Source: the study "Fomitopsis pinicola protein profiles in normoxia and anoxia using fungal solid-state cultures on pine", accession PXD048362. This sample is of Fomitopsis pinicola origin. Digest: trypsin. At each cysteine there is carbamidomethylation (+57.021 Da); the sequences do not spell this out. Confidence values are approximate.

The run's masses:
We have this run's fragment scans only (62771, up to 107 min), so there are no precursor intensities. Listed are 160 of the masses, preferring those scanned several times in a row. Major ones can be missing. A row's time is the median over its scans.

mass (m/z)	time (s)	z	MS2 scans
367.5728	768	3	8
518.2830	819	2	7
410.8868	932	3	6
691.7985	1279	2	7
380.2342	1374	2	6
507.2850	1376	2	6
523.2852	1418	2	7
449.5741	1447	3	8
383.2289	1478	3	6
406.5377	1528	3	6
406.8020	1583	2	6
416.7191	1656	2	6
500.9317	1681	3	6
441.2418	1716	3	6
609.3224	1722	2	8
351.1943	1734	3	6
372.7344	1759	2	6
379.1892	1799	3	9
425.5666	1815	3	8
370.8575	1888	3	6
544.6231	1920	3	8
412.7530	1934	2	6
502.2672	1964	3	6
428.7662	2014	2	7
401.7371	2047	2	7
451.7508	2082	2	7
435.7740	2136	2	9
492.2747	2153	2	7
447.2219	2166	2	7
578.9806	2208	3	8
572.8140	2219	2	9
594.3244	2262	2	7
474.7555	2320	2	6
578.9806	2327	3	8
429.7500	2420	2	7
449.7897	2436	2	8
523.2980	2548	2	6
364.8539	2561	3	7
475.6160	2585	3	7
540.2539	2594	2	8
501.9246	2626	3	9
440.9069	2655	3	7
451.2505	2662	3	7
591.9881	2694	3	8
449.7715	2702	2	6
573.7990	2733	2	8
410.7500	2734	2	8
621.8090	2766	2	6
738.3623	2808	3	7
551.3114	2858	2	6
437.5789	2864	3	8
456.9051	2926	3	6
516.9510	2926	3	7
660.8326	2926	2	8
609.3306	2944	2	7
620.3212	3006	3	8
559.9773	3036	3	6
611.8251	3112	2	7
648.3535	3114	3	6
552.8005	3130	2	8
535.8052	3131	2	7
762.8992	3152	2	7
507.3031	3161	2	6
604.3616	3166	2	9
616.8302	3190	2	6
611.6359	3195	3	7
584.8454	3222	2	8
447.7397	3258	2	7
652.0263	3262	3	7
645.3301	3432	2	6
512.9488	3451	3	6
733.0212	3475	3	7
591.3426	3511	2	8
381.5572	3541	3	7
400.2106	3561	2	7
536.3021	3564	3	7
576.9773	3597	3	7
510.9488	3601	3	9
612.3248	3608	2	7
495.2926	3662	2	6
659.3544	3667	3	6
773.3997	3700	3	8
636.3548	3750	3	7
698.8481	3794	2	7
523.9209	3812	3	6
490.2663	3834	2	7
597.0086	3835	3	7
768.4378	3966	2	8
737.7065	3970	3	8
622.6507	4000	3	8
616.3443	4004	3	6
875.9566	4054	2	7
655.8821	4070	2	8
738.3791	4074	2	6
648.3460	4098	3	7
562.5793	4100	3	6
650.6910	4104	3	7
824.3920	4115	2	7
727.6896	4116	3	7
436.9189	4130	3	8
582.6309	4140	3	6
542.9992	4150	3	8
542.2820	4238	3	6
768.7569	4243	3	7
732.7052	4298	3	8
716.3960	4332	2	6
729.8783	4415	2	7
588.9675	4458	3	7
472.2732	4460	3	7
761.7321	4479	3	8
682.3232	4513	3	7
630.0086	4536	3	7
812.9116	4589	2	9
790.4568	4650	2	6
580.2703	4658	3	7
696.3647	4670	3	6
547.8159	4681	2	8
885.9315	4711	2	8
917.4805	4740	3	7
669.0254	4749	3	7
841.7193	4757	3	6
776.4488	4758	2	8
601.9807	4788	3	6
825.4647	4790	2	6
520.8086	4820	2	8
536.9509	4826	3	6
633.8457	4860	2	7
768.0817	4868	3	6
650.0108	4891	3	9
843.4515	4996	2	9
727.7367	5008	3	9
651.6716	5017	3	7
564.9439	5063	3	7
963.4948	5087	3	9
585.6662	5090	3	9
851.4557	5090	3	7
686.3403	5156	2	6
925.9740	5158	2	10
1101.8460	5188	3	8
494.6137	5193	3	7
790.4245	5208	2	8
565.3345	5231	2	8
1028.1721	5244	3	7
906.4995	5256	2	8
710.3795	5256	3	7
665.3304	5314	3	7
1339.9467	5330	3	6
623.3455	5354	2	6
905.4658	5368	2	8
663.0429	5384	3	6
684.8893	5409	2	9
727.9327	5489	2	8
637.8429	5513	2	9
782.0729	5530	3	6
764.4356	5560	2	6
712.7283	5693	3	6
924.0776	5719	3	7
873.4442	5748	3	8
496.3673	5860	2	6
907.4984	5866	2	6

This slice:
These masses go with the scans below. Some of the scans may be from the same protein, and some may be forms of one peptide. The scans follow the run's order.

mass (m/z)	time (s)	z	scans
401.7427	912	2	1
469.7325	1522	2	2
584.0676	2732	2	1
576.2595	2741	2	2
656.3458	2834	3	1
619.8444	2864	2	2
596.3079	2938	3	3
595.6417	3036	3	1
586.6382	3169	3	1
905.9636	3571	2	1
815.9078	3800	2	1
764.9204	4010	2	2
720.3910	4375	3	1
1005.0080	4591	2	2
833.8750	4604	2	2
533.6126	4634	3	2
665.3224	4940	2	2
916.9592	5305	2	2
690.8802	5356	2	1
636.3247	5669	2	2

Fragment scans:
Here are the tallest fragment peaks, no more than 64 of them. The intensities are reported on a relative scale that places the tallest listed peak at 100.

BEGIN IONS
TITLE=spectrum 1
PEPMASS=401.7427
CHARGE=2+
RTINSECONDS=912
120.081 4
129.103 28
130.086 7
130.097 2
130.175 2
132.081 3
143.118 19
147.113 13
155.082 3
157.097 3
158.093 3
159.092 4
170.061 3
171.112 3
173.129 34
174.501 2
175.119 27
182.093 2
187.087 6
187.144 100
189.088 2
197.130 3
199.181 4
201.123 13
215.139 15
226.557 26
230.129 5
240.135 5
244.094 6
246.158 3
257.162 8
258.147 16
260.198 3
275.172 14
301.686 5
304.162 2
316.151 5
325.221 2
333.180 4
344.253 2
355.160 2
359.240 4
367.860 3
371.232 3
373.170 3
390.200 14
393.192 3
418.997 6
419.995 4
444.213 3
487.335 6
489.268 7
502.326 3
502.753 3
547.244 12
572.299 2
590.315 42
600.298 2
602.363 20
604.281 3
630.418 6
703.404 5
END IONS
Peaks accounted for: y1 (175.12); y2 (246.16); y3 (359.24); y4 (487.34); y5 (602.36); y5^2+ (301.69); b2 (201.12); b3 (316.15); y1-NH3 (158.09); a2 (173.13)
Peptide matches:
  SLDKLAR - 0.65
Source protein: Actin-related protein 2 (FOMPIDRAFT_1117116, S8ED70, Fomitopsis schrenkii), if the peptide is right
Probable co-eluting peptide: TLTVDQK, charge 2, m/z 402.73; its peaks: y1 (147.11); b2 (215.14); y2 (275.17); y3 (390.20); y4 (489.27); y5 (590.32); y6 (703.40)

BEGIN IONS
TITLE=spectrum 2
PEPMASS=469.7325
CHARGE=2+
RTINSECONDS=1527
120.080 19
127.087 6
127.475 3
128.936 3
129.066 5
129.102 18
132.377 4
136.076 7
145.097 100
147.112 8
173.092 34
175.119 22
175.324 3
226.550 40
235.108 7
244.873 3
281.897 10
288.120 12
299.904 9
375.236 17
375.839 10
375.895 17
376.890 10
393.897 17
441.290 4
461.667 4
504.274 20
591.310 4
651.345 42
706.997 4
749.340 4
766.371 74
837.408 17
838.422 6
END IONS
Peaks accounted for: y1 (175.12); y3 (375.24); y4 (504.27); y5 (651.35); y6 (766.37); y7 (837.41); b2 (173.09); b3 (288.12); y6-NH3 (749.34); a2 (145.10); imm. F (120.08)
Peptide matches:
  TADFETVR - 0.99
Source protein: Actin-related protein 2 (FOMPIDRAFT_1117116, S8ED70, Fomitopsis schrenkii)

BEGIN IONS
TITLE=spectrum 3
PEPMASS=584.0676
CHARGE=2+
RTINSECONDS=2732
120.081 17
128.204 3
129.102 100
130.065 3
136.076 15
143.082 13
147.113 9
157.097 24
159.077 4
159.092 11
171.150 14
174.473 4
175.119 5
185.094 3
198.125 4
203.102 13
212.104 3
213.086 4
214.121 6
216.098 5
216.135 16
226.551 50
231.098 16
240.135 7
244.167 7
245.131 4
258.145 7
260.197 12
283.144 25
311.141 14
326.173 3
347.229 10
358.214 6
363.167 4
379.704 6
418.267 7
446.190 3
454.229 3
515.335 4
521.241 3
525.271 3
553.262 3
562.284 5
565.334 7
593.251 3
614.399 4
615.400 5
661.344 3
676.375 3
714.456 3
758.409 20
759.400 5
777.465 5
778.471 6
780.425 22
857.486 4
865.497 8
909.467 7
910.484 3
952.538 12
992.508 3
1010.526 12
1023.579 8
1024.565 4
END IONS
Peaks accounted for: -
Peptide matches: none found
Some peaks fit a peptide that may have been co-isolated: GVTESQFASKL, charge 2, m/z 583.81; its peaks: b2 (157.10); b3 (258.15); y2 (260.20); y3 (347.23); y4 (418.27); y5 (565.33); y7 (780.43); y8 (909.47)

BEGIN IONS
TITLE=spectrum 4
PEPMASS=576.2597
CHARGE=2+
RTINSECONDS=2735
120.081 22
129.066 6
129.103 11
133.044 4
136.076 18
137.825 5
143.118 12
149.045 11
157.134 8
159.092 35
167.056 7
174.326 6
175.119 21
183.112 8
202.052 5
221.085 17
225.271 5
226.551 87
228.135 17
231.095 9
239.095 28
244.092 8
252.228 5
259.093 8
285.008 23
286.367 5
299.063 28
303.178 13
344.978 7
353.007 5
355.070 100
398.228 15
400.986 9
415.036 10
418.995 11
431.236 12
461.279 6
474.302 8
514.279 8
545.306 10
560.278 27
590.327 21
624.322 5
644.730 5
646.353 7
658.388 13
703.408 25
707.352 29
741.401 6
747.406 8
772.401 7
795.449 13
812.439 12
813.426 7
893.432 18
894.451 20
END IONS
Peaks accounted for: y1 (175.12); y3 (303.18); y4 (431.24); y5 (560.28); y6 (707.35); y7 (893.43); b2 (259.09); a2 (231.10); imm. F (120.08); imm. W (159.09)
Peptide matches:
  EEWFEQGAR - 0.99
Source protein: Actin-related protein 2 (FOMPIDRAFT_1117116, S8ED70, Fomitopsis schrenkii)

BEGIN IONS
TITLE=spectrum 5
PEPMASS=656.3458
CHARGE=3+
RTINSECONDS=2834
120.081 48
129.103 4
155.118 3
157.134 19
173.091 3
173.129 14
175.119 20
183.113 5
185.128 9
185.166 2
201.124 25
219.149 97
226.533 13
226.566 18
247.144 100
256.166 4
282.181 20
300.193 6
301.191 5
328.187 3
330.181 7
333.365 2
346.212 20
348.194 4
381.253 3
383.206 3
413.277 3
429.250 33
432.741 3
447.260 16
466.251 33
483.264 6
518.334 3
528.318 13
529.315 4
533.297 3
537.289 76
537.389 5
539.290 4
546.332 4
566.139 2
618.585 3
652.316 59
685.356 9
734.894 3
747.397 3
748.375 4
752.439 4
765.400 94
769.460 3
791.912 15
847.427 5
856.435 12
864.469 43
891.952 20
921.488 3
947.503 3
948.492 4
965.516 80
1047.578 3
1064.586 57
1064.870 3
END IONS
Peaks accounted for: y1 (175.12); y6 (769.46); y12^2+ (685.36); y13^2+ (734.89); y15^2+ (791.91); y16^2+ (856.44); y17^2+ (891.95); y18^2+ (948.49); b2 (185.13); b3 (256.17); y6-NH3 (752.44); y16-H2O^2+ (847.43); a2 (157.13)
Peptide matches:
  AIAEGGVGGEEEVPLEVRR - 0.90
Source protein: BRO domain-containing protein 1 (FOMPIDRAFT_1014869, S8EG37, Fomitopsis schrenkii)

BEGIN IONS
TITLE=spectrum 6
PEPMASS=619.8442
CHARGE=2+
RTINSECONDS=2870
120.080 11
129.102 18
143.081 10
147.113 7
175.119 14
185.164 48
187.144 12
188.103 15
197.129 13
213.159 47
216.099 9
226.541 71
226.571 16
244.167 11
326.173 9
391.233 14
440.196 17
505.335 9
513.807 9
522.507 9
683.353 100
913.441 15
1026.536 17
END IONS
Peaks accounted for: y1 (147.11); y2 (244.17); y6 (683.35); y8 (913.44); y9 (1026.54); b2 (213.16); y1-H2O (129.10); a2 (185.16); int. PPMN (440.20)
Peptide matches:
  VLLTEPPMNPK - 0.99
Source protein: Actin-related protein 2 (FOMPIDRAFT_1117116, S8ED70, Fomitopsis schrenkii)

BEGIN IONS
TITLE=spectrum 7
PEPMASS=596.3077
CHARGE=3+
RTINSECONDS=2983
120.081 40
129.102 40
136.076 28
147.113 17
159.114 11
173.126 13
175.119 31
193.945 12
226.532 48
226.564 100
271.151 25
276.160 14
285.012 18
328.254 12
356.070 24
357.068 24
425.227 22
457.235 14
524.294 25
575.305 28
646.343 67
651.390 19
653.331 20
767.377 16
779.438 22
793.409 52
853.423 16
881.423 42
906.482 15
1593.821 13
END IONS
Peaks accounted for: y1 (147.11); y2 (276.16); y5 (575.31); y6 (646.34); y7 (793.41); y8 (906.48); b2 (271.15); b4 (425.23); b5 (524.29); b6 (653.33); b7 (767.38); b8 (881.42); y1-H2O (129.10); a8 (853.42); imm. F (120.08)
Peptide matches:
  RNPGVENNLFAGELEK - 0.99
Source protein: BRO domain-containing protein 1 (FOMPIDRAFT_1014869, S8EG37, Fomitopsis schrenkii)

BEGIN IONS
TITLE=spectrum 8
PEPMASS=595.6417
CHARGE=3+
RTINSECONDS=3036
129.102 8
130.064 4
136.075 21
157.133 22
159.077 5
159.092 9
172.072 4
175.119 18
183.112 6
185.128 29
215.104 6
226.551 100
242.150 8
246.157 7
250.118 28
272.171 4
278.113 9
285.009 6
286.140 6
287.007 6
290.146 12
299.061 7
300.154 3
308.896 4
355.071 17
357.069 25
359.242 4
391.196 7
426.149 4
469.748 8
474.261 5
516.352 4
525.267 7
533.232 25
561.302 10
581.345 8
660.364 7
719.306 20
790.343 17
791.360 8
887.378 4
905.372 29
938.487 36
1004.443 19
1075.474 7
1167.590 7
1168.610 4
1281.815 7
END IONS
Peaks accounted for: y1 (175.12); y5 (581.35); y8 (938.49); y8^2+ (469.75); y10 (1167.59); b2 (278.11); b3 (391.20); y9-NH3^2+ (525.27); a2 (250.12); imm. Y (136.08)
Peptide matches:
  NYLQVTQPMEHGIVR - 0.90
Source protein: Actin-related protein 2 (FOMPIDRAFT_1117116, S8ED70, Fomitopsis schrenkii)
Probable co-eluting peptide: LAVDAWGADDR, charge 2, m/z 594.79; its peaks: b2 (185.13); y2 (290.15); y5 (533.23); y6 (719.31); y7 (790.34); y8 (905.37); y9 (1004.44); y10 (1075.47)

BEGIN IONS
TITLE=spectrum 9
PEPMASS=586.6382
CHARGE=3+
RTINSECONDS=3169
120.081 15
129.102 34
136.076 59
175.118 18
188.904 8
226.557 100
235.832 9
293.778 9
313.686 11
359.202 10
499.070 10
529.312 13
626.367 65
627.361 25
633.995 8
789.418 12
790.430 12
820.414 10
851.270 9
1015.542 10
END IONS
Peaks accounted for: y1 (175.12); y3 (359.20); y5 (529.31); y6 (626.37); y6^2+ (313.69); y7 (789.42); imm. Y (136.08)
Peptide matches:
  HIVLSGGSSMYPGLPSR - 0.90
Source protein: Actin-related protein 2 (FOMPIDRAFT_1117116, S8ED70, Fomitopsis schrenkii)

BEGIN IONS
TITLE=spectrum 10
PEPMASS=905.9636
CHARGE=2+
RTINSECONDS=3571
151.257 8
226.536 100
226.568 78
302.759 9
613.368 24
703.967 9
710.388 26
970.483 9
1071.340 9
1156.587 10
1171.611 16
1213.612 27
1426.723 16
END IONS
Peaks accounted for: y5 (613.37); y10 (1156.59); y11 (1213.61); y14 (1426.72)
Peptide matches:
  AIAEGGVGGEEEVPLEVR - 0.60
Source protein: BRO domain-containing protein 1 (FOMPIDRAFT_1014869, S8EG37, Fomitopsis schrenkii), if the peptide is right

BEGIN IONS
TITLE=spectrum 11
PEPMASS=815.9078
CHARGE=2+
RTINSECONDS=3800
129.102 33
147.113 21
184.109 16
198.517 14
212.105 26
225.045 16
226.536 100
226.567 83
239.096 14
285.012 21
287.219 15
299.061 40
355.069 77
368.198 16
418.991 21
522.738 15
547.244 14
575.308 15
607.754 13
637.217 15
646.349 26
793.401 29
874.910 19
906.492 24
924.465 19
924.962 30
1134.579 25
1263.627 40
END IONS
Compared with scan 7, this peptide measures about 156.10 Da lighter. Shared peaks include scan 7's y1, y5, y6, y7 and y8. Shifted by that mass: scan 7's b5 to 368.20 (b4 here).
Peaks accounted for: y1 (147.11); y5 (575.31); y6 (646.35); y7 (793.40); y8 (906.49); y10 (1134.58); y11 (1263.63); b2 (212.11); b4 (368.20); y1-H2O (129.10); a2 (184.11)
Peptide matches:
  NPGVENNLFAGELEK - 0.99
Source protein: BRO domain-containing protein 1 (FOMPIDRAFT_1014869, S8EG37, Fomitopsis schrenkii)

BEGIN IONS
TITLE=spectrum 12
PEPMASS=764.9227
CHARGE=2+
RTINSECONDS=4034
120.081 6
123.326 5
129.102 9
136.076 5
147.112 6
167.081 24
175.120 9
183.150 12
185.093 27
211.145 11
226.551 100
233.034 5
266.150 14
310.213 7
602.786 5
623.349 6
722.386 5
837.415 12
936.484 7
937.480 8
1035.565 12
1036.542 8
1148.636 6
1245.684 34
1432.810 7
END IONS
Peaks accounted for: y1 (147.11); y7 (722.39); y8 (837.42); y9 (936.48); y11 (1148.64); y12 (1245.68); y12^2+ (623.35); b2 (185.09); y1-H2O (129.10); b2-H2O (167.08); b3-H2O (266.15); int. PL-CO (183.15); int. PL (211.15); int. VPL (310.21); imm. F (120.08)
Peptide matches:
  PSVPLVVDNGTGFVK - 0.99
Source protein: Actin-related protein 2 (FOMPIDRAFT_1117116, S8ED70, Fomitopsis schrenkii)

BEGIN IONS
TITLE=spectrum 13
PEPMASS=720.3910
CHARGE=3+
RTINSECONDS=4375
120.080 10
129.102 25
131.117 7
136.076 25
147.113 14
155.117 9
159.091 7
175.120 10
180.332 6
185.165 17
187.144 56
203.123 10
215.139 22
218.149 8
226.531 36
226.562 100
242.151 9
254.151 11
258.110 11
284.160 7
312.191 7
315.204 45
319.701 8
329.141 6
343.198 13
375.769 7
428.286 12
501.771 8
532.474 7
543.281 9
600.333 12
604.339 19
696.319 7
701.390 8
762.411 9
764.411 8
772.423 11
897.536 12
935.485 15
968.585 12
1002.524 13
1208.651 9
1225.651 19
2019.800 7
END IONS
Peaks accounted for: y1 (147.11); y5 (600.33); y6 (701.39); y7 (772.42); y8 (935.49); b4 (343.20); y1-H2O (129.10); b3-H2O (254.15); a4 (315.20); imm. Y (136.08)
Peptide matches:
  ATVATPITIQEVYATPEVQK - 0.90
Source protein: BRO domain-containing protein 1 (FOMPIDRAFT_1014869, S8EG37, Fomitopsis schrenkii)

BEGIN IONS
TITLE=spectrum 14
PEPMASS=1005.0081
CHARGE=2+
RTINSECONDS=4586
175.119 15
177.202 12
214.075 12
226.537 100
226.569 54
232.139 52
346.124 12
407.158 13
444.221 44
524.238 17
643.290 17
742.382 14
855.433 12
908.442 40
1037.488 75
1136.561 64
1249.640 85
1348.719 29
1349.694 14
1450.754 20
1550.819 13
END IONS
Peaks accounted for: y1 (175.12); y2 (232.14); y4 (444.22); y8 (908.44); y9 (1037.49); y10 (1136.56); y11 (1249.64); y12 (1348.72); y14 (1550.82); b6-H2O (643.29); b8-H2O (855.43); int. SEE (346.12)
Peptide matches:
  LSEETTVLVESYTLPDGR - 0.99
Source protein: Actin-related protein 2 (FOMPIDRAFT_1117116, S8ED70, Fomitopsis schrenkii)

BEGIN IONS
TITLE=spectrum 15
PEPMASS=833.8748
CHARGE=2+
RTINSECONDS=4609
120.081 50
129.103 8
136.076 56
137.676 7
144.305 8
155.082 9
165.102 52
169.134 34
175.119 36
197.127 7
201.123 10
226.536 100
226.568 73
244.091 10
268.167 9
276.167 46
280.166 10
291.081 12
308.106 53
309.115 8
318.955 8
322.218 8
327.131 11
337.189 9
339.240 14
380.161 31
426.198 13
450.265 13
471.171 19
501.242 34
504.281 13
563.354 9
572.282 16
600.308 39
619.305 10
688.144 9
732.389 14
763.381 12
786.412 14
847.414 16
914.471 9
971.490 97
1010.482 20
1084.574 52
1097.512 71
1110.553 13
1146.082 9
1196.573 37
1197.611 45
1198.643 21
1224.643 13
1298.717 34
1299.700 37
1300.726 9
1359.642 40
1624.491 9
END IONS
Peaks accounted for: y1 (175.12); y2 (276.17); y4 (504.28); y5 (619.31); y6 (732.39); y7 (847.41); y8 (1010.48); y9 (1097.51); y10 (1196.57); y11 (1359.64); b2 (308.11); b3 (471.17); imm. F (120.08); imm. Y (136.08)
Peptide matches:
  FCYVSYDLDLDTR - 0.99
Source protein: Actin-related protein 2 (FOMPIDRAFT_1117116, S8ED70, Fomitopsis schrenkii)
Probable co-eluting peptide: LGPVTLLGQTIAPNDR, charge 2, m/z 832.97; its peaks: b3 (268.17); y4 (501.24); y5 (572.28); y7 (786.41); y8 (914.47); y9 (971.49); y10 (1084.57)

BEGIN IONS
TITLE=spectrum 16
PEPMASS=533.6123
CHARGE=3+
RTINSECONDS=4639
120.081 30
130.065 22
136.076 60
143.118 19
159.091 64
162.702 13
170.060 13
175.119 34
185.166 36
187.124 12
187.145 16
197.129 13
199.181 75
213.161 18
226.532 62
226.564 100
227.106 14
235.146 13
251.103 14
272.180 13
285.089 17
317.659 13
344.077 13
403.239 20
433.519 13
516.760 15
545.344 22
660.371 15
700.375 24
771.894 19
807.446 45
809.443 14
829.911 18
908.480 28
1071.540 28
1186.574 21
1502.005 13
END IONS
Peaks accounted for: y1 (175.12); y4 (545.34); y5 (660.37); y6 (807.45); y7 (908.48); y8 (1071.54); y9 (1186.57); a2 (199.18); imm. F (120.08); imm. Y (136.08); imm. W (159.09)
Peptide matches:
  LLWDYTFDEKLR - 0.99
Source protein: Actin-related protein 2 (FOMPIDRAFT_1117116, S8ED70, Fomitopsis schrenkii)

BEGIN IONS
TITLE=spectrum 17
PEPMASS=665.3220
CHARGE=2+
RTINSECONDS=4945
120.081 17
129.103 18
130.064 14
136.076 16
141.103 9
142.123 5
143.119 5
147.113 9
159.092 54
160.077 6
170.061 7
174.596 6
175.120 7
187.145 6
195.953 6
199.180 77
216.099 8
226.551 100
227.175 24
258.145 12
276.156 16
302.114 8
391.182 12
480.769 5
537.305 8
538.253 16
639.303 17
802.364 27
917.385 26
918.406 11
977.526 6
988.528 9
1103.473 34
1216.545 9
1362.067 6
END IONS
Compared with scan 16, the neutral mass is about 269.19 Da lighter. Shifted by that mass: scan 16's y4 to 276.16 (y2 here), y5 to 391.18 (y3 here), y6 to 538.25 (y4 here), y7 to 639.30 (y5 here), y8 to 802.36 (y6 here).
Peaks accounted for: y1 (147.11); y2 (276.16); y3 (391.18); y4 (538.25); y5 (639.30); y6 (802.36); y7 (917.39); y8 (1103.47); y9 (1216.55); b2 (227.18); y1-H2O (129.10); y2-H2O (258.15); a2 (199.18); int. WD (302.11); imm. F (120.08); imm. Y (136.08); imm. W (159.09)
Peptide matches:
  LLWDYTFDEK - 0.99
Source protein: Actin-related protein 2 (FOMPIDRAFT_1117116, S8ED70, Fomitopsis schrenkii)

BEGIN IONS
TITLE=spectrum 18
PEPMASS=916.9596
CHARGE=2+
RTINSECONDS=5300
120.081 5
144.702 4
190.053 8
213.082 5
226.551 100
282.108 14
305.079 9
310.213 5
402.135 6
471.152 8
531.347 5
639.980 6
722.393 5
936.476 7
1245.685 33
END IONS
Compared with scan 12, the neutral mass is about 304.07 Da heavier. The peaks in common include scan 12's y7, y9 and y12.
Peaks accounted for: y7 (722.39); y9 (936.48); y12 (1245.69); b1 (190.05); b2 (305.08); b3 (402.14); b4-H2O (471.15); int. VPL (310.21); imm. F (120.08)
Peptide matches:
  [+42.0106]-M[+15.9949]DPSVPLVVDNGTGFVK - 0.90
Source protein: Actin-related protein 2 (FOMPIDRAFT_1117116, S8ED70, Fomitopsis schrenkii)

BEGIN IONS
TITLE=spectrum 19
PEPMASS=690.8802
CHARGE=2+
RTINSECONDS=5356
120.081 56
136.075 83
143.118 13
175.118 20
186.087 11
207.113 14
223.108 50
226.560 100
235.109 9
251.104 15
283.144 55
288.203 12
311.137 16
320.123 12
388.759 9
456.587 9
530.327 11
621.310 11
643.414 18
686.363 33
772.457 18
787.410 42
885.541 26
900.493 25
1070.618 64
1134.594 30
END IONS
Peaks accounted for: y1 (175.12); y2 (288.20); y4 (530.33); y5 (643.41); y6 (772.46); y7 (885.54); y9 (1070.62); b2 (311.14); a2 (283.14); int. GQ (186.09); imm. F (120.08); imm. Y (136.08)
Peptide matches:
  YFGQLELLELR - 0.99
Source protein: BRO domain-containing protein 1 (FOMPIDRAFT_1014869, S8EG37, Fomitopsis schrenkii)

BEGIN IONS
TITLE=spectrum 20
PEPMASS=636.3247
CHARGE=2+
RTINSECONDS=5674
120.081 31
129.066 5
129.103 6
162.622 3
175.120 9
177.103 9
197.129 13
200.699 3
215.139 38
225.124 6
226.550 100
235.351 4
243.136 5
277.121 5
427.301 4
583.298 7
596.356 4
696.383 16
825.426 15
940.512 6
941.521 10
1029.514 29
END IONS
Peaks accounted for: -
Peptide matches: unidentified

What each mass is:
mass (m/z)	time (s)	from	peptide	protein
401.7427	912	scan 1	SLDKLAR (uncertain)	Actin-related protein 2 (S8ED70), if the peptide is right
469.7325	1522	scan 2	TADFETVR	Actin-related protein 2 (S8ED70)
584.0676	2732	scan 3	unlabelled	-
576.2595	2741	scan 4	EEWFEQGAR	Actin-related protein 2 (S8ED70)
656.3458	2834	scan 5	AIAEGGVGGEEEVPLEVRR	BRO domain-containing protein 1 (S8EG37)
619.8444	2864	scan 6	VLLTEPPMNPK	Actin-related protein 2 (S8ED70)
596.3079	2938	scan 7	RNPGVENNLFAGELEK	BRO domain-containing protein 1 (S8EG37)
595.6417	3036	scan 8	NYLQVTQPMEHGIVR	Actin-related protein 2 (S8ED70)
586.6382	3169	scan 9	HIVLSGGSSMYPGLPSR	Actin-related protein 2 (S8ED70)
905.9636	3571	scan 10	AIAEGGVGGEEEVPLEVR (uncertain)	BRO domain-containing protein 1 (S8EG37), if the peptide is right
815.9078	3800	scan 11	NPGVENNLFAGELEK	BRO domain-containing protein 1 (S8EG37)
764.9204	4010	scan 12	PSVPLVVDNGTGFVK	Actin-related protein 2 (S8ED70)
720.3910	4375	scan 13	ATVATPITIQEVYATPEVQK	BRO domain-containing protein 1 (S8EG37)
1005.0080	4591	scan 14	LSEETTVLVESYTLPDGR	Actin-related protein 2 (S8ED70)
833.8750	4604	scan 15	FCYVSYDLDLDTR	Actin-related protein 2 (S8ED70)
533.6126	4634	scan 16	LLWDYTFDEKLR	Actin-related protein 2 (S8ED70)
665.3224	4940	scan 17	LLWDYTFDEK	Actin-related protein 2 (S8ED70)
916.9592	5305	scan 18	[+42.0106]-M[+15.9949]DPSVPLVVDNGTGFVK	Actin-related protein 2 (S8ED70)
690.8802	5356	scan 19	YFGQLELLELR	BRO domain-containing protein 1 (S8EG37)
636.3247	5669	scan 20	unlabelled	-

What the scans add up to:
- Scans 2, 4, 6, 8, 9, 12, 14, 15, 16, 17 and 18: 11 peptides of Actin-related protein 2 (FOMPIDRAFT_1117116, S8ED70, Fomitopsis schrenkii). These scans cover residues 1-17, 64-78, 85-96, 104-114, 204-211, 217-247, 297-313 and 373-381 of its 391 residues. Scan 1 may belong here too.
- Scans 5, 7, 11, 13 and 19: 5 peptides of BRO domain-containing protein 1 (FOMPIDRAFT_1014869, S8EG37, Fomitopsis schrenkii). These scans cover residues 70-80, 343-362, 424-442 and 633-648 of its 1028 residues. Scan 10 may belong here too.